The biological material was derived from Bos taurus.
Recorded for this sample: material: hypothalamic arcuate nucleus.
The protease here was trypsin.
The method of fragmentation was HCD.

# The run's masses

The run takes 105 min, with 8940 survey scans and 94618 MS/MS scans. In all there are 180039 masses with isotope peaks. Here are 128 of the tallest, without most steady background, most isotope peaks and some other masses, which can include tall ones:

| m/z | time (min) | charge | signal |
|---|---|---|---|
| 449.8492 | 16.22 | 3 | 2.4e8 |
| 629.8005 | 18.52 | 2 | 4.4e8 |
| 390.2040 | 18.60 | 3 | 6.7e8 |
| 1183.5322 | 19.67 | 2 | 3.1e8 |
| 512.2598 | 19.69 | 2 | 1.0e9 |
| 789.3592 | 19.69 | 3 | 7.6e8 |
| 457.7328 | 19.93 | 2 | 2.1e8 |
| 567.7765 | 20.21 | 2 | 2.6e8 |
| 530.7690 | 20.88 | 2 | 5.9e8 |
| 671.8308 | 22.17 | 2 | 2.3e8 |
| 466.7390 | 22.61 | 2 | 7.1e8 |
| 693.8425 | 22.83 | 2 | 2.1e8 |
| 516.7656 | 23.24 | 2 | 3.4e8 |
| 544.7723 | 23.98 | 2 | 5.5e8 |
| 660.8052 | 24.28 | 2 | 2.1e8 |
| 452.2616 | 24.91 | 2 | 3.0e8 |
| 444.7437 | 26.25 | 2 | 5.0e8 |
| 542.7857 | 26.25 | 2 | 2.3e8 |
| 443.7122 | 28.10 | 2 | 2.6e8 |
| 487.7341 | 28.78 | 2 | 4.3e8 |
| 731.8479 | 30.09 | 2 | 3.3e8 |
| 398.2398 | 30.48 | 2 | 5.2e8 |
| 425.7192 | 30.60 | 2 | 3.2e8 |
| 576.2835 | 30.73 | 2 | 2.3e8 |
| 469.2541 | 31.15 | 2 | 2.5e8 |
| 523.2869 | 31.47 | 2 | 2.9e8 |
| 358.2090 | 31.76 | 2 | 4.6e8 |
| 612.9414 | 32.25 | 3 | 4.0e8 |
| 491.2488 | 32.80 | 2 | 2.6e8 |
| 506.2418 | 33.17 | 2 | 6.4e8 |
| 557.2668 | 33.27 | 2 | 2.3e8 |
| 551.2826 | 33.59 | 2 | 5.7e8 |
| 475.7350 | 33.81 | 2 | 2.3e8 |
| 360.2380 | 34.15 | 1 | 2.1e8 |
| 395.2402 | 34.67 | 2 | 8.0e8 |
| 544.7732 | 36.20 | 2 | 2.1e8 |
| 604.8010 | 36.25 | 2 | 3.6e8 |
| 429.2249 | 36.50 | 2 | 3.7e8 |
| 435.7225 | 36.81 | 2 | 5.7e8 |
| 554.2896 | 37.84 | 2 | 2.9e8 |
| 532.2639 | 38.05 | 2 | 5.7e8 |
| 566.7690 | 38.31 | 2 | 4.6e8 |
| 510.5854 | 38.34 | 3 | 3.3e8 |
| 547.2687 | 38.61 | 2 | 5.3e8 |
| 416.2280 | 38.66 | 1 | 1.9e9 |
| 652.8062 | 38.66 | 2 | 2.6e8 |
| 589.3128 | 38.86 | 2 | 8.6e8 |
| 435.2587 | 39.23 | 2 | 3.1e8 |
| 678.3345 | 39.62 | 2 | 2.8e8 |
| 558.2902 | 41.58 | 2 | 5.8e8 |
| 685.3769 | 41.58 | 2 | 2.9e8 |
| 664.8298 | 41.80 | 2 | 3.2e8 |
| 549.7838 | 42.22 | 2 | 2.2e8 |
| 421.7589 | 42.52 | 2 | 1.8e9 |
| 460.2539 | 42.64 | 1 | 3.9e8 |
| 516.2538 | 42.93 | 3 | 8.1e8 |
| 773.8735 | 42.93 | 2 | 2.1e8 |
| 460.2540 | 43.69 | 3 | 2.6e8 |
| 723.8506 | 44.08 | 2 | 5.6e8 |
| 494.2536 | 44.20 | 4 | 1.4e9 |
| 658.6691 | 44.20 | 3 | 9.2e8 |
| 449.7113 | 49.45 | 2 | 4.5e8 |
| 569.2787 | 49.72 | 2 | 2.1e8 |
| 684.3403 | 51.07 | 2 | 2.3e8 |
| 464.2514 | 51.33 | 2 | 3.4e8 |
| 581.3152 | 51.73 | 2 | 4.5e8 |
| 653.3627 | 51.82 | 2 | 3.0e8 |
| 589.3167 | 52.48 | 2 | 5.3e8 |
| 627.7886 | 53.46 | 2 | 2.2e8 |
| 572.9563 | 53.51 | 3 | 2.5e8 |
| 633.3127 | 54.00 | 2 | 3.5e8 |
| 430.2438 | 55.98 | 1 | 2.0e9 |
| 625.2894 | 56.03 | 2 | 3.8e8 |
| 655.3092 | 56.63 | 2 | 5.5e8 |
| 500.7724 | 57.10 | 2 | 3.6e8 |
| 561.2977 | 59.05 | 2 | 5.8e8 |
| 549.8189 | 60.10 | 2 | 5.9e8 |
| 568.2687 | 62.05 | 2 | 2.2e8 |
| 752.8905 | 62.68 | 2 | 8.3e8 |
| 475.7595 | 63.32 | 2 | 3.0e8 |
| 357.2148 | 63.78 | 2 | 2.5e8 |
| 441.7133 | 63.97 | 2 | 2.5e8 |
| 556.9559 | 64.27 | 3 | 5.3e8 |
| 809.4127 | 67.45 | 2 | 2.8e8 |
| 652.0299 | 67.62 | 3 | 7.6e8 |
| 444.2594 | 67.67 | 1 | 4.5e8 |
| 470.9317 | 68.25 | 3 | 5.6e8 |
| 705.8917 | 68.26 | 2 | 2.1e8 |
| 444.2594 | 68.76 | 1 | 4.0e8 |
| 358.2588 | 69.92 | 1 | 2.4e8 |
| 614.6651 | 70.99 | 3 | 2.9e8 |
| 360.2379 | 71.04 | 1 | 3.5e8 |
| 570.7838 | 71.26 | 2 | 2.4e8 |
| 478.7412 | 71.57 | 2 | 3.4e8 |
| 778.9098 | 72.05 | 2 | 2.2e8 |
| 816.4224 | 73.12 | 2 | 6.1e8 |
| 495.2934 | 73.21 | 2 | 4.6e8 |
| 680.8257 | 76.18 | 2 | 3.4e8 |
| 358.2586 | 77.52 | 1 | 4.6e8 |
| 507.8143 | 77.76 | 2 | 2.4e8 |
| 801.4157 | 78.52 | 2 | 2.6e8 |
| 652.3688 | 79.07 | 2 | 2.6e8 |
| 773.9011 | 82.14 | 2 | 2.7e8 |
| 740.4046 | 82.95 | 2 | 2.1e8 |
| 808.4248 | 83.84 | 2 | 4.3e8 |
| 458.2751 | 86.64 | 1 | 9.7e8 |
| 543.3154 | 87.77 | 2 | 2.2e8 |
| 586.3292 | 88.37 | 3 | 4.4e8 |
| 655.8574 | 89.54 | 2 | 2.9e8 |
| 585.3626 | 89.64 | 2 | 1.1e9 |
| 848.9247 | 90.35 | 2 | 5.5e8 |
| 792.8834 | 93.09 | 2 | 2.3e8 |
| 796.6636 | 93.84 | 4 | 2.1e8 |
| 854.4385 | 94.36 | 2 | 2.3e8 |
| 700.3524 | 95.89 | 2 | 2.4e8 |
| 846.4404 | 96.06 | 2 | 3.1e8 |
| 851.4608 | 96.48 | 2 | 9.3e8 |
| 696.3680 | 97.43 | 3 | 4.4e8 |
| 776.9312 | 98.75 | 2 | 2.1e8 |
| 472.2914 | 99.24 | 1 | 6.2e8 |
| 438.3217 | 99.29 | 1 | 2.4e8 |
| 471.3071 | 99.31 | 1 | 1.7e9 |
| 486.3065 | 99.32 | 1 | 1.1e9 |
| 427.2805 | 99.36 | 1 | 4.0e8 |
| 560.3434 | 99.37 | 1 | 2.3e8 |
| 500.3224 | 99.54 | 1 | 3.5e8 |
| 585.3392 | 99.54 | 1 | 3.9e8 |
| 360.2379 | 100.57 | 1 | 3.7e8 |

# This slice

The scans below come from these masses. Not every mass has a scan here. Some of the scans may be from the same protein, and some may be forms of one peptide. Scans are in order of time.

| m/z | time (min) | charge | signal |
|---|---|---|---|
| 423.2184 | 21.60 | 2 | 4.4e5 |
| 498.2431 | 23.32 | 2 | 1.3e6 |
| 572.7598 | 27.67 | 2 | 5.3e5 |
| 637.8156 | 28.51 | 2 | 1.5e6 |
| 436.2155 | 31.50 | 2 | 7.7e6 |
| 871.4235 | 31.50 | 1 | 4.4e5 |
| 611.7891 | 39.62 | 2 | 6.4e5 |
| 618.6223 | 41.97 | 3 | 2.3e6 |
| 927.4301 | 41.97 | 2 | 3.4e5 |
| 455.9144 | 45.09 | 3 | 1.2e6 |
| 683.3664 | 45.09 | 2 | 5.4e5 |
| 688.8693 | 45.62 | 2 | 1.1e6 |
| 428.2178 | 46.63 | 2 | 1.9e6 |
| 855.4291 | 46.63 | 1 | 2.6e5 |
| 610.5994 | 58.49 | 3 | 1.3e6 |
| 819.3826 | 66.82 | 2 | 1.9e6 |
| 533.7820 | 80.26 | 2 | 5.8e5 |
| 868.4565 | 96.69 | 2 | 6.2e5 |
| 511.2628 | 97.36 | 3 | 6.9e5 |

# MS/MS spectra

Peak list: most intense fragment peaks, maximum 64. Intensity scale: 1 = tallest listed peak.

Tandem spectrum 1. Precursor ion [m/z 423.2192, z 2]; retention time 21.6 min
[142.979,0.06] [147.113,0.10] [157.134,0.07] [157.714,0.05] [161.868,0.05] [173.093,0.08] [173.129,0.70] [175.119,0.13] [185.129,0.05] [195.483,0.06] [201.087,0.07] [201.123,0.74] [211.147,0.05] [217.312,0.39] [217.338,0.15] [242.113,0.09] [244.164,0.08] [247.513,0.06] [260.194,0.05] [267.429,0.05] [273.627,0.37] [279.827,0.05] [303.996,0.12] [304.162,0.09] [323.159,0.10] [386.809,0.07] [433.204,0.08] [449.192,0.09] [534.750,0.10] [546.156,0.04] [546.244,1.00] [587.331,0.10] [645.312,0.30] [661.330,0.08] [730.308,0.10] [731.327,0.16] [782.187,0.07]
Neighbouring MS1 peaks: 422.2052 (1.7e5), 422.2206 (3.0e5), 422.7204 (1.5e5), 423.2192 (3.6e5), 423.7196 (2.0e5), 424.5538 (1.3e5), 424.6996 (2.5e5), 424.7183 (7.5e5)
Matched peaks: {"546.244": "y5", "201.123": "b2", "173.129": "a2", "273.627": "y5 2+", "645.312": "y6", "175.119": "y1", "323.159": "y6 2+", "449.192": "y4"}
Likeliest peptide: TVVPGC[Carbamidomethyl]GR
Probability correct: 95%
Source protein: CD151 antigen (CD151, Q3ZBH3)

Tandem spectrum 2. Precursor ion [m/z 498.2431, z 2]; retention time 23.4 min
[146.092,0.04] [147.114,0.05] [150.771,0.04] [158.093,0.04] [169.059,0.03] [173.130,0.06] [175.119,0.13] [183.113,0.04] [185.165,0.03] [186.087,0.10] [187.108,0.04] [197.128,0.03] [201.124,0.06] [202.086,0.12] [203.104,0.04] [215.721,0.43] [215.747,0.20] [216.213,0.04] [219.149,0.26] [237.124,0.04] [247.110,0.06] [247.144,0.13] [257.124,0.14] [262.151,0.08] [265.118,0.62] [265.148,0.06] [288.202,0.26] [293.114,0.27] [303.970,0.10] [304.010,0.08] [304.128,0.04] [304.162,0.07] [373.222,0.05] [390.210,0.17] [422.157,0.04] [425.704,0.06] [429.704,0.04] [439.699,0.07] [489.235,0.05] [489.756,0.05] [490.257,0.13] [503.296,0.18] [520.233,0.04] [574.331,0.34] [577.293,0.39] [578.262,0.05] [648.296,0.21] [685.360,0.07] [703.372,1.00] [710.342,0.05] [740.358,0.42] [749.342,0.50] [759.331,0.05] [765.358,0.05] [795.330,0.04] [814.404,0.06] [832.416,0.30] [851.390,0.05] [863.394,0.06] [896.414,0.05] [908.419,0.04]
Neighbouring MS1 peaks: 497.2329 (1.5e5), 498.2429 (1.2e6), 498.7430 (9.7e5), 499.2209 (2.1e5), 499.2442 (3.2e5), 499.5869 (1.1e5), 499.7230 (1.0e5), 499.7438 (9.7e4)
Matched peaks: {"703.372": "y6", "265.118": "a2", "574.331": "y5", "832.416": "y7", "293.114": "b2", "503.296": "y4", "390.210": "y3", "175.119": "y1", "262.151": "y2", "685.360": "y6-H2O", "814.404": "y7-H2O", "489.235": "precursor-H2O 2+", "158.093": "y1-NH3", "422.157": "b3"}
Likeliest peptide: YEEALQSR
Probability correct: 99%
Source protein: Dual specificity phosphatase 28 (DUSP28, A0A3Q1MH98)

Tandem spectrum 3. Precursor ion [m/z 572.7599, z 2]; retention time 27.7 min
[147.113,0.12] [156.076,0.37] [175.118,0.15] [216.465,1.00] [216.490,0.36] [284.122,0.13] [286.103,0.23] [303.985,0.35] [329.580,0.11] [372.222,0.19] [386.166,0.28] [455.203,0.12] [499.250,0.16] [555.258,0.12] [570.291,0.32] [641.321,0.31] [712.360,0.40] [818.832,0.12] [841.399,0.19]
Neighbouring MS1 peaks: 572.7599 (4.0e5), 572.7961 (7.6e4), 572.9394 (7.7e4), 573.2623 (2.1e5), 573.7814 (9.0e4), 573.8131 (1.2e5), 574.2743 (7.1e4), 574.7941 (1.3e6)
Matched peaks: {"712.360": "y7", "156.076": "y1", "570.291": "y5", "641.321": "y6", "386.166": "y3", "286.103": "b3-H2O", "841.399": "y8", "499.250": "y4"}
Likeliest peptide: DSTEAAAITEH
Probability correct: 99%
Source protein: Protein disulfide-isomerase A4 (PDIA4, Q29RV1)

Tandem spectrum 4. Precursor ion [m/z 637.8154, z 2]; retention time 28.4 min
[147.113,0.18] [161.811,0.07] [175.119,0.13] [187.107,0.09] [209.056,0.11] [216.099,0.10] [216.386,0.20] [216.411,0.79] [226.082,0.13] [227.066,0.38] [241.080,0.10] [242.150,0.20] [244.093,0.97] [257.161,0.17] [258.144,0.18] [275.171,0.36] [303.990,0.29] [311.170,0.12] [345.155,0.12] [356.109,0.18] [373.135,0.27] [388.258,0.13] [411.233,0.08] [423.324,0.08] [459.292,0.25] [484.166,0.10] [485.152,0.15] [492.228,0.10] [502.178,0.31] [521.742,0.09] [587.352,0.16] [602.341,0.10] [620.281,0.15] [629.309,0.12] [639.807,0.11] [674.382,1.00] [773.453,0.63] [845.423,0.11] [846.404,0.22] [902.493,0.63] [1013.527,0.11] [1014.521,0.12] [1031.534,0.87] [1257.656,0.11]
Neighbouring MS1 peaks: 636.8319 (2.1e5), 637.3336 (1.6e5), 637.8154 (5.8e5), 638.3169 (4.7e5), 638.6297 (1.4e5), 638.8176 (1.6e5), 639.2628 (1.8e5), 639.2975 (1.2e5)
Matched peaks: {"674.382": "y6", "244.093": "b2", "1031.534": "y9", "773.453": "y7", "902.493": "y8", "227.066": "b2-NH3", "275.171": "y2", "502.178": "b4", "373.135": "b3", "459.292": "y4", "242.150": "int. IQ", "147.113": "y1", "258.144": "y2-NH3", "356.109": "b3-NH3", "257.161": "y2-H2O", "587.352": "y5", "485.152": "b4-NH3", "226.082": "b2-H2O", "388.258": "y3", "1013.527": "y9-H2O", "484.166": "b4-H2O", "216.099": "a2", "187.107": "int. VS"}
Likeliest peptide: DQEEVSQAIQK
Probability correct: 99%
Source protein: Coiled-coil domain containing 91 (CCDC91, A0A3Q1LKF0)

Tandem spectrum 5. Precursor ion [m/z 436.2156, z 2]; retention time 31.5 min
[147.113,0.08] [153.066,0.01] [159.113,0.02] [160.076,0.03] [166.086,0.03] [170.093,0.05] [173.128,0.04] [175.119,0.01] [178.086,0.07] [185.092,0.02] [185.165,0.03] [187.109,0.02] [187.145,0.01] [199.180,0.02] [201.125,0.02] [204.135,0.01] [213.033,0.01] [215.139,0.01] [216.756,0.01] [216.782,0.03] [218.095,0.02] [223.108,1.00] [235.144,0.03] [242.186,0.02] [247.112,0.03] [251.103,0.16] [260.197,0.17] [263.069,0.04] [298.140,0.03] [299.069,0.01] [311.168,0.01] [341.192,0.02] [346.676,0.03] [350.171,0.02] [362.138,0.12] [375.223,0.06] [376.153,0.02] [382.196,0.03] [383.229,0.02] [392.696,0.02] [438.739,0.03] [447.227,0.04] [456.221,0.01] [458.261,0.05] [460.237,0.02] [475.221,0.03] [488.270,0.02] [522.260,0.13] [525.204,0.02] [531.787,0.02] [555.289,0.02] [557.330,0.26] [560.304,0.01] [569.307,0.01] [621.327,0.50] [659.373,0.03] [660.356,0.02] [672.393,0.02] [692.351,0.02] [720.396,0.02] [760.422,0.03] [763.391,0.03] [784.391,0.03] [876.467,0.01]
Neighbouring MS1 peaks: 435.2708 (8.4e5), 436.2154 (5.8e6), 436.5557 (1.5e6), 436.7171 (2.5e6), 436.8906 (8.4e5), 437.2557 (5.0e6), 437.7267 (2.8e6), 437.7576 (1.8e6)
Matched peaks: {"223.108": "a2", "621.327": "y5", "557.330": "y5-CH4SO", "260.197": "y2", "251.103": "b2", "522.260": "y4", "362.138": "int. VM[Oxidation]D", "147.113": "y1", "375.223": "y3", "458.261": "y4-CH4SO", "263.069": "int. M[Oxidation]D", "784.391": "y6", "475.221": "int. VM[Oxidation]DI", "247.112": "int. VM[Oxidation]", "376.153": "int. M[Oxidation]DI", "720.396": "y6-CH4SO", "392.696": "y6 2+", "350.171": "b3", "242.186": "y2-H2O", "525.204": "int. YVM[Oxidation]D", "311.168": "y5 2+"}
Likeliest peptide: SYVM[Oxidation]DIK
Probability correct: 99%
Source protein: Protein disulfide-isomerase A4 (PDIA4, Q29RV1)

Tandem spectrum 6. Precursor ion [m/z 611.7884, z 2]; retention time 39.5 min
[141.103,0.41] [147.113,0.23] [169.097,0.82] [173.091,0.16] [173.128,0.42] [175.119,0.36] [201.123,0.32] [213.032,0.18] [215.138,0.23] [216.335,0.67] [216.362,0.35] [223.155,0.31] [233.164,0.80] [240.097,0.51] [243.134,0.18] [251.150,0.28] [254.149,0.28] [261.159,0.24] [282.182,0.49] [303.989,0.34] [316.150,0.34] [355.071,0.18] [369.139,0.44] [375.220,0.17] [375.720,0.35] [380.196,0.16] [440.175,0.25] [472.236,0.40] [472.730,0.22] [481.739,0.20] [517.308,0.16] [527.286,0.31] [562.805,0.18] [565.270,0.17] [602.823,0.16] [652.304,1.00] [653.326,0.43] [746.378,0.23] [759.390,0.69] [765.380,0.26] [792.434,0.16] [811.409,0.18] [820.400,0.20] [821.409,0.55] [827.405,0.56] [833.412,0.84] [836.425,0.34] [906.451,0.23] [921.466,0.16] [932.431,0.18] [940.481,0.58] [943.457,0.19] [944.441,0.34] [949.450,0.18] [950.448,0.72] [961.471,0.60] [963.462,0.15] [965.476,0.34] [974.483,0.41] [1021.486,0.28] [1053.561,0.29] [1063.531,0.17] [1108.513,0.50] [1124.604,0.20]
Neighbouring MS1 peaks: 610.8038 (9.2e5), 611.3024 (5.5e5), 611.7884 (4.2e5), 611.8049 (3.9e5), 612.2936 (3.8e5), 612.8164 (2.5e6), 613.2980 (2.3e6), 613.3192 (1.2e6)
Matched peaks: {"652.304": "y5", "240.097": "b2-H2O", "369.139": "b3-H2O", "175.119": "y1", "965.476": "y8", "836.425": "y7", "765.380": "y6", "440.175": "b4-H2O", "565.270": "y4"}
Likeliest peptide: EQEAISFQDR
Probability correct: 99%
Source protein: Coiled-coil domain containing 91 (CCDC91, A0A3Q1LKF0)

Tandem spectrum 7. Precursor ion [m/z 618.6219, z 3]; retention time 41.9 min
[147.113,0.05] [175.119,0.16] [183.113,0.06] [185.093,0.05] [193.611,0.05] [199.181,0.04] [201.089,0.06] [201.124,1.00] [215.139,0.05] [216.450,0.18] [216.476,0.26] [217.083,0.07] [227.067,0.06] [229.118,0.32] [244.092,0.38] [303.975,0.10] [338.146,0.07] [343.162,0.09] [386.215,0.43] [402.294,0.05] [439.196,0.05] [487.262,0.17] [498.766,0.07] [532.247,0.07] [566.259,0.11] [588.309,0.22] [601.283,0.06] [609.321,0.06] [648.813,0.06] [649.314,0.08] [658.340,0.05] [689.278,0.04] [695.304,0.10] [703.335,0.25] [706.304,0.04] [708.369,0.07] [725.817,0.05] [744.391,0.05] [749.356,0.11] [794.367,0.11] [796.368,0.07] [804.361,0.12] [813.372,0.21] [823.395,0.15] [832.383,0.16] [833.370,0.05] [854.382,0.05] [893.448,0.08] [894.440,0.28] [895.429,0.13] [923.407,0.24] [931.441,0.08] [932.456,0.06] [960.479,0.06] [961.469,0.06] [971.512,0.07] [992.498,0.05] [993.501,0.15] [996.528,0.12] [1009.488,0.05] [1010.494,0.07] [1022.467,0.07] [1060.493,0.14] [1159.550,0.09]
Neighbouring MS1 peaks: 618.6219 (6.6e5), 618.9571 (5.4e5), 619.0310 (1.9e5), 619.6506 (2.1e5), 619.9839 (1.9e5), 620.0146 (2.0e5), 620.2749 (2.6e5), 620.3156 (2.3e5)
Matched peaks: {"201.124": "a2", "386.215": "y3", "229.118": "b2", "703.335": "y6", "923.407": "b8", "588.309": "y5", "813.372": "y14 2+", "487.262": "y4", "832.383": "y7", "175.119": "y1", "1060.493": "y9", "804.361": "y14-H2O 2+", "794.367": "b7", "695.304": "b6", "343.162": "y6-H2O 2+", "1159.550": "y10", "649.314": "y11 2+ isotope", "931.441": "y8", "1022.467": "b9", "217.083": "int. DT", "338.146": "int. AEH", "648.813": "y11 2+", "725.817": "b13-H2O 2+", "193.611": "y3 2+"}
Likeliest peptide: DLEAEHVEVEDTTPNR
Probability correct: 99%
Source protein: BolA-like protein 2 (BOLA2B, A0ABI0NYX0)

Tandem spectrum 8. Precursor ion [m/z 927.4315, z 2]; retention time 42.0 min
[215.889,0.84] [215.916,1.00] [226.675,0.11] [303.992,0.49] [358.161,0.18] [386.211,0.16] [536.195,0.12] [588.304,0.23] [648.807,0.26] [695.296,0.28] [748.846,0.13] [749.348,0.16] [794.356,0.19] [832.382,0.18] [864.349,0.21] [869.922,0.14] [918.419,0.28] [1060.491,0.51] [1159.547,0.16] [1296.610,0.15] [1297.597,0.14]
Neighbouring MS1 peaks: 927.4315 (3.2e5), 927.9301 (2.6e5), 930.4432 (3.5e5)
Same neutral mass as scan 7, at another charge and at about the same time. Recurring here: scan 7's b6, b7, y3, y5, y7, y9, y10 and y11 2+.
Matched peaks: {"1060.491": "y9", "695.296": "b6", "918.419": "precursor-H2O 2+", "648.807": "y11 2+", "588.304": "y5", "794.356": "b7", "832.382": "y7", "358.161": "b3", "749.348": "y13 2+ isotope", "1159.547": "y10", "386.211": "y3", "1296.610": "y11", "869.922": "y15 2+", "748.846": "y13 2+"}
Likeliest peptide: DLEAEHVEVEDTTPNR
Probability correct: 99%
Source protein: BolA-like protein 2 (BOLA2B, A0ABI0NYX0)

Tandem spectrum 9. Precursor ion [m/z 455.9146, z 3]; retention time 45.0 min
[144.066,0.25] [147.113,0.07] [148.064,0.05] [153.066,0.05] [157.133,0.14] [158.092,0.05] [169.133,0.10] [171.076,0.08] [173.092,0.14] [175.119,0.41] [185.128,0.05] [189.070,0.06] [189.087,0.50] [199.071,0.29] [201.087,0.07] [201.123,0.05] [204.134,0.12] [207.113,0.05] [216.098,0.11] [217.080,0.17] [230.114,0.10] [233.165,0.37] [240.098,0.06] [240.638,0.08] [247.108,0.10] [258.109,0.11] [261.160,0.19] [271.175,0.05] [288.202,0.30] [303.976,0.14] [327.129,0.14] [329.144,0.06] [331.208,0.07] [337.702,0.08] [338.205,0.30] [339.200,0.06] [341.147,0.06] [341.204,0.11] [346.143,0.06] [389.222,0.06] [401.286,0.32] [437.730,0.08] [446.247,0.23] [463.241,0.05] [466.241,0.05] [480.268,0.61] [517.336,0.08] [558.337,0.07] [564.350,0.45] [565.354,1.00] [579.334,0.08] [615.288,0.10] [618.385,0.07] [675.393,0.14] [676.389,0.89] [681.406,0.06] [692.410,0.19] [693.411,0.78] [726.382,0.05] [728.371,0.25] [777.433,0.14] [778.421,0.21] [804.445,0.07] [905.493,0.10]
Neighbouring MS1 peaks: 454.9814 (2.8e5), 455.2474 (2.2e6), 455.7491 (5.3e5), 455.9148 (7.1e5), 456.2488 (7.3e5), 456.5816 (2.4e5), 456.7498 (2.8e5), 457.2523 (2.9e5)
Matched peaks: {"676.389": "y6", "480.268": "y4", "175.119": "y1", "233.165": "a2", "261.160": "b2", "777.433": "y7", "258.109": "int. AEG", "905.493": "y9", "230.114": "int. GAT", "579.334": "y5", "240.638": "y4 2+", "389.222": "y7 2+", "240.098": "int. AEG-H2O", "329.144": "int. AEGA", "158.092": "y1-NH3", "463.241": "y4-NH3"}
Likeliest peptide: LFAEGATPVPHAR
Probability correct: 99%
Source protein: Nicotinate-nucleotide pyrophosphorylase [carboxylating] (QPRT, A0A3Q1M3Z8)

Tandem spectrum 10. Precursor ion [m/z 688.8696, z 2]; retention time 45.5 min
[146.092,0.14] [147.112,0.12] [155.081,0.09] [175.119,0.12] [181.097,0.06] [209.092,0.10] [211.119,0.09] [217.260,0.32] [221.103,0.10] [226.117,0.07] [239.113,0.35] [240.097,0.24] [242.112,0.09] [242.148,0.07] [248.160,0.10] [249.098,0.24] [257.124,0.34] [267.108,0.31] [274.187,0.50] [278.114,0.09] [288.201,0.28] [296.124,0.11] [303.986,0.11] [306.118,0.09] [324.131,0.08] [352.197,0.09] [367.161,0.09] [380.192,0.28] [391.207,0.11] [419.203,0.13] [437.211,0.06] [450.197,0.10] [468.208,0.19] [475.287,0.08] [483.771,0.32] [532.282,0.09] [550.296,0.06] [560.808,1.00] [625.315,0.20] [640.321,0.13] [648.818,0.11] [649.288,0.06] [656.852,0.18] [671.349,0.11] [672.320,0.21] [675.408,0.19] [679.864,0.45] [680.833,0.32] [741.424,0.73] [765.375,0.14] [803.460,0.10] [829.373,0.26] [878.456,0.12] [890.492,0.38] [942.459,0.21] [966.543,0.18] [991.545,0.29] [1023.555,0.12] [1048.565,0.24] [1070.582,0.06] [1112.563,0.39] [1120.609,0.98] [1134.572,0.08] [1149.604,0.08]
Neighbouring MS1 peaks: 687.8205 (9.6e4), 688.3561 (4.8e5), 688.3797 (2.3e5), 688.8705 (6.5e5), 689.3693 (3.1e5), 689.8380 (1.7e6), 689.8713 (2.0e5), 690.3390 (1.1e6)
Matched peaks: {"560.808": "y12 2+", "1120.609": "y12", "741.424": "y7", "679.864": "precursor-H2O 2+", "239.113": "b2-H2O", "257.124": "b2", "483.771": "y10 2+", "288.201": "y2", "380.192": "int. QPGP", "240.097": "b2-NH3", "966.543": "y10", "1023.555": "y11", "175.119": "y1", "226.117": "int. PGA"}
Likeliest peptide: QQPGPGAPGVAELR
Probability correct: 90%
Source protein: Dual specificity phosphatase 28 (DUSP28, A0A3Q1MH98)
Probably mixed in: EPSATSQISNLTK, charge 2, m/z 688.36; its peaks: y1 147.112, y2 248.160, y4 475.287, y7 803.460, y8 890.492, y9 991.545, y11 1149.604

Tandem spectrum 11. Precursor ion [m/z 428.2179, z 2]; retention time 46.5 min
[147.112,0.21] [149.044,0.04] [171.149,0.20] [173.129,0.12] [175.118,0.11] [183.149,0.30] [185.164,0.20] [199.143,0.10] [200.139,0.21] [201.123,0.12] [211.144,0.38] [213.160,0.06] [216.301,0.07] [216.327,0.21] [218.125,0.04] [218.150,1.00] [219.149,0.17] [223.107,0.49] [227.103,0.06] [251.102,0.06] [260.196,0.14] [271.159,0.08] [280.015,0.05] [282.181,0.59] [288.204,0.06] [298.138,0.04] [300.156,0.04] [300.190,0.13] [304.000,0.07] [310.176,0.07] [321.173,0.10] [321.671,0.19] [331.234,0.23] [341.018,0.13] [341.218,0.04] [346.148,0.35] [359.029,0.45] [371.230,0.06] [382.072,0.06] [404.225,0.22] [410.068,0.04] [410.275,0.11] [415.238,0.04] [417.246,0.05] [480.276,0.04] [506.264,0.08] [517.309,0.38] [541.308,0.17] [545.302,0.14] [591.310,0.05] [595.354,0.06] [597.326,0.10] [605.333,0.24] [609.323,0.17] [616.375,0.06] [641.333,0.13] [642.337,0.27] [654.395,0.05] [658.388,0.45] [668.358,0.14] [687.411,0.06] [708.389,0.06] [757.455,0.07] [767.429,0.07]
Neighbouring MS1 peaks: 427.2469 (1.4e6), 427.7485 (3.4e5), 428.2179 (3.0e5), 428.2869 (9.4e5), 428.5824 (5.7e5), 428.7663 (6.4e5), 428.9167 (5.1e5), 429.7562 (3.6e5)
Relative to scan 5, the neutral mass is about 16.00 Da lighter. Recurring here: scan 5's b2, y1 and y2. Moved by the same mass: scan 5's y4 to 506.264, y5 to 605.333.
Matched peaks: {"223.107": "a2", "605.333": "y5", "147.112": "y1", "260.196": "y2", "506.264": "y4", "251.102": "b2"}
Likeliest peptide: SYVMDIK
Probability correct: 90%
Source protein: Protein disulfide-isomerase A4 (PDIA4, Q29RV1)

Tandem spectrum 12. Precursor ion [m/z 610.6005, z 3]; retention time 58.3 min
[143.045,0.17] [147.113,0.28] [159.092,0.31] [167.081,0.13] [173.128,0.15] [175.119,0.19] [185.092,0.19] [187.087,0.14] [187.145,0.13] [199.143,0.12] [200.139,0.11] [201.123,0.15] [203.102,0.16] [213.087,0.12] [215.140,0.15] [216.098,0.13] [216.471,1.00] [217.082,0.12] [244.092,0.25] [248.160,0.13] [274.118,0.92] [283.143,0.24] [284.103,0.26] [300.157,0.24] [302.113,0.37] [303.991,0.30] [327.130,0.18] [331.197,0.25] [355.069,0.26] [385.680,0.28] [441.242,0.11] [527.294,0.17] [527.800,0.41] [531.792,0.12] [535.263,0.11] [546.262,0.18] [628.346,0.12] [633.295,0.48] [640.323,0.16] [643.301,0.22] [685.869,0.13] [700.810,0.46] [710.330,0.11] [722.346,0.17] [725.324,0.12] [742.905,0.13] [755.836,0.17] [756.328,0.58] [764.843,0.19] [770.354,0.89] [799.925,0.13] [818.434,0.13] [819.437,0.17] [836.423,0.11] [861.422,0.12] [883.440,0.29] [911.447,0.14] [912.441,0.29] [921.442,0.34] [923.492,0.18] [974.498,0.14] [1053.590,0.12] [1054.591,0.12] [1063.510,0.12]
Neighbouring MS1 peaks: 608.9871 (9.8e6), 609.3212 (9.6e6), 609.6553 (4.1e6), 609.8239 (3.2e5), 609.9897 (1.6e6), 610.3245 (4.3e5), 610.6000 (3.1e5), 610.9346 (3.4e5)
Matched peaks: {"274.118": "a2", "770.354": "y8", "756.328": "y14-NH3 2+", "633.295": "y7", "700.810": "y13 2+", "302.113": "b2", "159.092": "immonium W", "883.440": "y9", "385.680": "y8 2+", "284.103": "b2-H2O", "643.301": "y12 2+", "764.843": "y14 2+", "175.119": "y1", "546.262": "y6", "755.836": "y14-H2O 2+", "535.263": "y10 2+"}
Likeliest peptide: DWQDSEWIHSGEAGGR
Probability correct: 99%
Source protein: CD151 antigen (CD151, Q3ZBH3)

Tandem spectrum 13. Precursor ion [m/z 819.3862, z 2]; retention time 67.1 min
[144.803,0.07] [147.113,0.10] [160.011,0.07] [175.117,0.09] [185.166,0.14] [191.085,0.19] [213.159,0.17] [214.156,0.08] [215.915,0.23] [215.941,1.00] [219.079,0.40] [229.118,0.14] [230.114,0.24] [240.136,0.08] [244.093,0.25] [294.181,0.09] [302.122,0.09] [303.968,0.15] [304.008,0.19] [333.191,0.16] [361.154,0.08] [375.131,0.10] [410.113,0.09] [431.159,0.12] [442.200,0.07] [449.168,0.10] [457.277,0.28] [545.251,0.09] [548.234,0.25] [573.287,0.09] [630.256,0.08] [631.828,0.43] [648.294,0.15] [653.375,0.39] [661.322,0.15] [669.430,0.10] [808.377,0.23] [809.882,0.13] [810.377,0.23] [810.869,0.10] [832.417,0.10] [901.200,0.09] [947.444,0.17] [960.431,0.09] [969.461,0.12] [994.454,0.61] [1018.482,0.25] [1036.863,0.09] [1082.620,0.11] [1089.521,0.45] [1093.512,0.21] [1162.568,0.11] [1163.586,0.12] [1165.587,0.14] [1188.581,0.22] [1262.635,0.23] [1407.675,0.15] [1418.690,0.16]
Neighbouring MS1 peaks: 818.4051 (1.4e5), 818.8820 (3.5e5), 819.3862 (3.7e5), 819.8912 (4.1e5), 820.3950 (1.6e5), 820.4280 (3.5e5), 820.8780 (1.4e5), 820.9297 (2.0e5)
Matched peaks: {"994.454": "y9", "548.234": "y5", "810.377": "precursor-H2O 2+", "808.377": "y7", "1093.512": "y10", "661.322": "y6", "229.118": "b2", "810.869": "precursor-NH3 2+", "147.113": "y1", "960.431": "b9-NH3", "545.251": "b5"}
Likeliest peptide: LDSTQVGEFLGDNDK
Probability correct: 98%
Source protein: Brefeldin A-inhibited guanine nucleotide-exchange protein 1 (ARFGEF1, O46382)
Probably mixed in: M[Oxidation]ATEVAADALGEEWK, charge 2, m/z 818.88; its peaks: b2 219.079, y2 333.191, b4 449.168, y5 648.294, y7 832.417, y8 947.444, y9 1018.482, y10 1089.521, y13 1418.690

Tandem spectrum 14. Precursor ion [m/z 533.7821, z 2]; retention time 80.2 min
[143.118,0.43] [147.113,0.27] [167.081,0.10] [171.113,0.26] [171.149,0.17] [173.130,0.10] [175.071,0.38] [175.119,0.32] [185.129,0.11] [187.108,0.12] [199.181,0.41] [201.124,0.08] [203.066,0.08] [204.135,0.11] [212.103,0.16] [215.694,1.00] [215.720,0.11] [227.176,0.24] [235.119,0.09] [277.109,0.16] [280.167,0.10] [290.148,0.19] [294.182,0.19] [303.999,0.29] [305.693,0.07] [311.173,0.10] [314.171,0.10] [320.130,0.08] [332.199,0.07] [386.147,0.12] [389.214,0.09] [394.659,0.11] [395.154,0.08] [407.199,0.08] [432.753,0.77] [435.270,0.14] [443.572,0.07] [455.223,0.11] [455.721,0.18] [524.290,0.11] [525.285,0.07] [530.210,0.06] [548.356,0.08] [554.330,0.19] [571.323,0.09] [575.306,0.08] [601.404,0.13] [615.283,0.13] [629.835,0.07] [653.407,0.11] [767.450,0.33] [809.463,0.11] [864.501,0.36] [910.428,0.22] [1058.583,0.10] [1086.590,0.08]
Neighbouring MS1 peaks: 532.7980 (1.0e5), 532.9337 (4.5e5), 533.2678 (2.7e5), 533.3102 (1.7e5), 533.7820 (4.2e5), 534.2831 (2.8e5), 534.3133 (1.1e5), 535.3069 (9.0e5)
Matched peaks: {"432.753": "y7 2+", "175.071": "a2", "864.501": "y7", "767.450": "y6", "147.113": "y1", "294.182": "y2", "554.330": "y4", "653.407": "y5", "311.173": "int. PNV", "571.323": "int. PNVFL", "203.066": "b2"}
Likeliest peptide: DSPNVFLFK
Probability correct: 99%
Source protein: Cannabinoid receptor 1 (CNR1, A0A3Q1LGC0)

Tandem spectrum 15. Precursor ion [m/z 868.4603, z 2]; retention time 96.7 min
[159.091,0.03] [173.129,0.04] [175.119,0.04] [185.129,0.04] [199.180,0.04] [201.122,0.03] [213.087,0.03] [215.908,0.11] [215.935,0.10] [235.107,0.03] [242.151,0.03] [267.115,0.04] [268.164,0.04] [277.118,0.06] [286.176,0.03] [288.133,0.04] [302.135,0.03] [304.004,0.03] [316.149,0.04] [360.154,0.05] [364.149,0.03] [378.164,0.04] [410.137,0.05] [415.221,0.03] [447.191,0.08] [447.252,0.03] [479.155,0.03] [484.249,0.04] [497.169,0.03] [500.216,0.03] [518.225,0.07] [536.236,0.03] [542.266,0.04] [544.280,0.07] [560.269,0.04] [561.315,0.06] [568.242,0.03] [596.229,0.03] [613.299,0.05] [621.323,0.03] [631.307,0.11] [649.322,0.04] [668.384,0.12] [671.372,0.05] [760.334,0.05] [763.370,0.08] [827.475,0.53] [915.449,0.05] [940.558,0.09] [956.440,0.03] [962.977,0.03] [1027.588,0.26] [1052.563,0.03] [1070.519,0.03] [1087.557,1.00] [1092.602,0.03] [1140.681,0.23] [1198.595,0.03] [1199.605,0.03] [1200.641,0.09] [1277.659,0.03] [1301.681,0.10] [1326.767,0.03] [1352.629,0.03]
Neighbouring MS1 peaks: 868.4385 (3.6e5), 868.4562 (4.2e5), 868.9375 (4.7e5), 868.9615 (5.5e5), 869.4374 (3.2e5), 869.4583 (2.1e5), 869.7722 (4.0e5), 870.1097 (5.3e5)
Matched peaks: {"827.475": "y8", "1027.588": "y10", "1140.681": "y11", "940.558": "y9", "410.137": "b3", "175.119": "y1", "267.115": "a2", "415.221": "int. DSVL", "479.155": "b4-H2O", "568.242": "a5", "596.229": "b5", "1326.767": "y13", "302.135": "int. DSV", "497.169": "b4"}
Likeliest peptide: MYDSVLSLPAALQATR
Probability correct: 90%
Source protein: Claudin-7 (CLDN7, Q3B7N4)
Probably mixed in: ASFETLPNISDLC[Carbamidomethyl]LR, charge 2, m/z 868.44; its peaks: b5 536.236, y4 561.315, b6 649.322, y6 763.370, y9 1087.557, y10 1200.641, y11 1301.681

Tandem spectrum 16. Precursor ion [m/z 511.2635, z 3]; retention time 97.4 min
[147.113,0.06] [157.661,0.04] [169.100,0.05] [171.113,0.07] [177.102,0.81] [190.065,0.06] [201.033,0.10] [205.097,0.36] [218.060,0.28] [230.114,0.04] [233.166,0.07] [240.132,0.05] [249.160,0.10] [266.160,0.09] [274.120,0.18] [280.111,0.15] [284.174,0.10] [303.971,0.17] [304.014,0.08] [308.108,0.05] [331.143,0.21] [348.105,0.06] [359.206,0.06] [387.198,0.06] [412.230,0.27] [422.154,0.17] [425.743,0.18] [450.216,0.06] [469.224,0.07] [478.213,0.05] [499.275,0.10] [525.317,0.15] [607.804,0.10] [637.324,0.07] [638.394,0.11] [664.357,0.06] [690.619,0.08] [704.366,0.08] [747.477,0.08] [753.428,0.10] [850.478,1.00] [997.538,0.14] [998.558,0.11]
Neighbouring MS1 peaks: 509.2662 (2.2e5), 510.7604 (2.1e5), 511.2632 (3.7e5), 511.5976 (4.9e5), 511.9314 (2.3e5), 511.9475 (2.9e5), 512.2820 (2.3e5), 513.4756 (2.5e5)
Matched peaks: {"850.478": "y8", "177.102": "a2", "205.097": "b2", "218.060": "int. GC[Carbamidomethyl]", "412.230": "y4", "331.143": "int. LGC[Carbamidomethyl]", "425.743": "y8 2+", "280.111": "int. C[Carbamidomethyl]F-CO", "525.317": "y5", "997.538": "y9", "638.394": "y6", "284.174": "y2", "753.428": "y7", "499.275": "y9 2+", "607.804": "y11 2+", "266.160": "y2-H2O", "171.113": "int. LG", "190.065": "int. GC[Carbamidomethyl]-CO", "147.113": "y1", "308.108": "int. C[Carbamidomethyl]F", "478.213": "int. FLGC[Carbamidomethyl]"}
Likeliest peptide: GFLGC[Carbamidomethyl]FPDILGAHK
Probability correct: 99%
Source protein: Sorting nexin (SNX9, F1N6W6)

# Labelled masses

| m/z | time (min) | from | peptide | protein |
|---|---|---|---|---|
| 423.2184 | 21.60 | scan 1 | TVVPGC[Carbamidomethyl]GR | CD151 |
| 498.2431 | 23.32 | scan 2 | YEEALQSR | DUSP28 |
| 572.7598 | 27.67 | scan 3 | DSTEAAAITEH | PDIA4 |
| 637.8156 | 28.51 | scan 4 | DQEEVSQAIQK | CCDC91 |
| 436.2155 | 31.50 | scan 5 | SYVM[Oxidation]DIK | PDIA4 |
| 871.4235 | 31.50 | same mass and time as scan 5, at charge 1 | SYVM[Oxidation]DIK | PDIA4 |
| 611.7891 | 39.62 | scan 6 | EQEAISFQDR | CCDC91 |
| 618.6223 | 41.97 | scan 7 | DLEAEHVEVEDTTPNR | BOLA2B |
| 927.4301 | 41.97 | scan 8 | DLEAEHVEVEDTTPNR | BOLA2B |
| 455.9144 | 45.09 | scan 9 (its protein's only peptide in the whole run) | LFAEGATPVPHAR | QPRT (rests on one peptide) |
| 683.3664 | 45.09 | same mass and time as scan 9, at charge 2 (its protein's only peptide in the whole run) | LFAEGATPVPHAR | QPRT (rests on one peptide) |
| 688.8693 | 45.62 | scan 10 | QQPGPGAPGVAELR | DUSP28 |
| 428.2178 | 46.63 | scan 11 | SYVMDIK | PDIA4 |
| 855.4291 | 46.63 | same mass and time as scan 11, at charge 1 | SYVMDIK | PDIA4 |
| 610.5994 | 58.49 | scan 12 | DWQDSEWIHSGEAGGR | CD151 |
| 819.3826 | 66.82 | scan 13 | LDSTQVGEFLGDNDK | ARFGEF1 |
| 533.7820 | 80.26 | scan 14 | DSPNVFLFK | CNR1 |
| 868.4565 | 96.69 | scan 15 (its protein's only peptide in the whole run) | MYDSVLSLPAALQATR | CLDN7 (rests on one peptide) |
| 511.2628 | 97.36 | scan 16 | GFLGC[Carbamidomethyl]FPDILGAHK | SNX9 |

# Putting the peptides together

- Scans 1 and 12: 2 peptides of CD151 antigen (CD151, Q3ZBH3). These scans cover residues 163-178 and 187-194 of its 253 residues.
- Scans 2 and 10: 2 peptides of Dual specificity phosphatase 28 (DUSP28, A0A3Q1MH98). These scans cover residues 54-67 and 153-160 of its 173 residues.
- Scans 3, 5 and 11: 2 peptides of Protein disulfide-isomerase A4 (PDIA4, Q29RV1). These scans cover residues 370-387 of its 643 residues.
- Scans 4 and 6: 2 peptides of Coiled-coil domain containing 91 (CCDC91, A0A3Q1LKF0). These scans cover residues 180-189 and 349-359 of its 443 residues.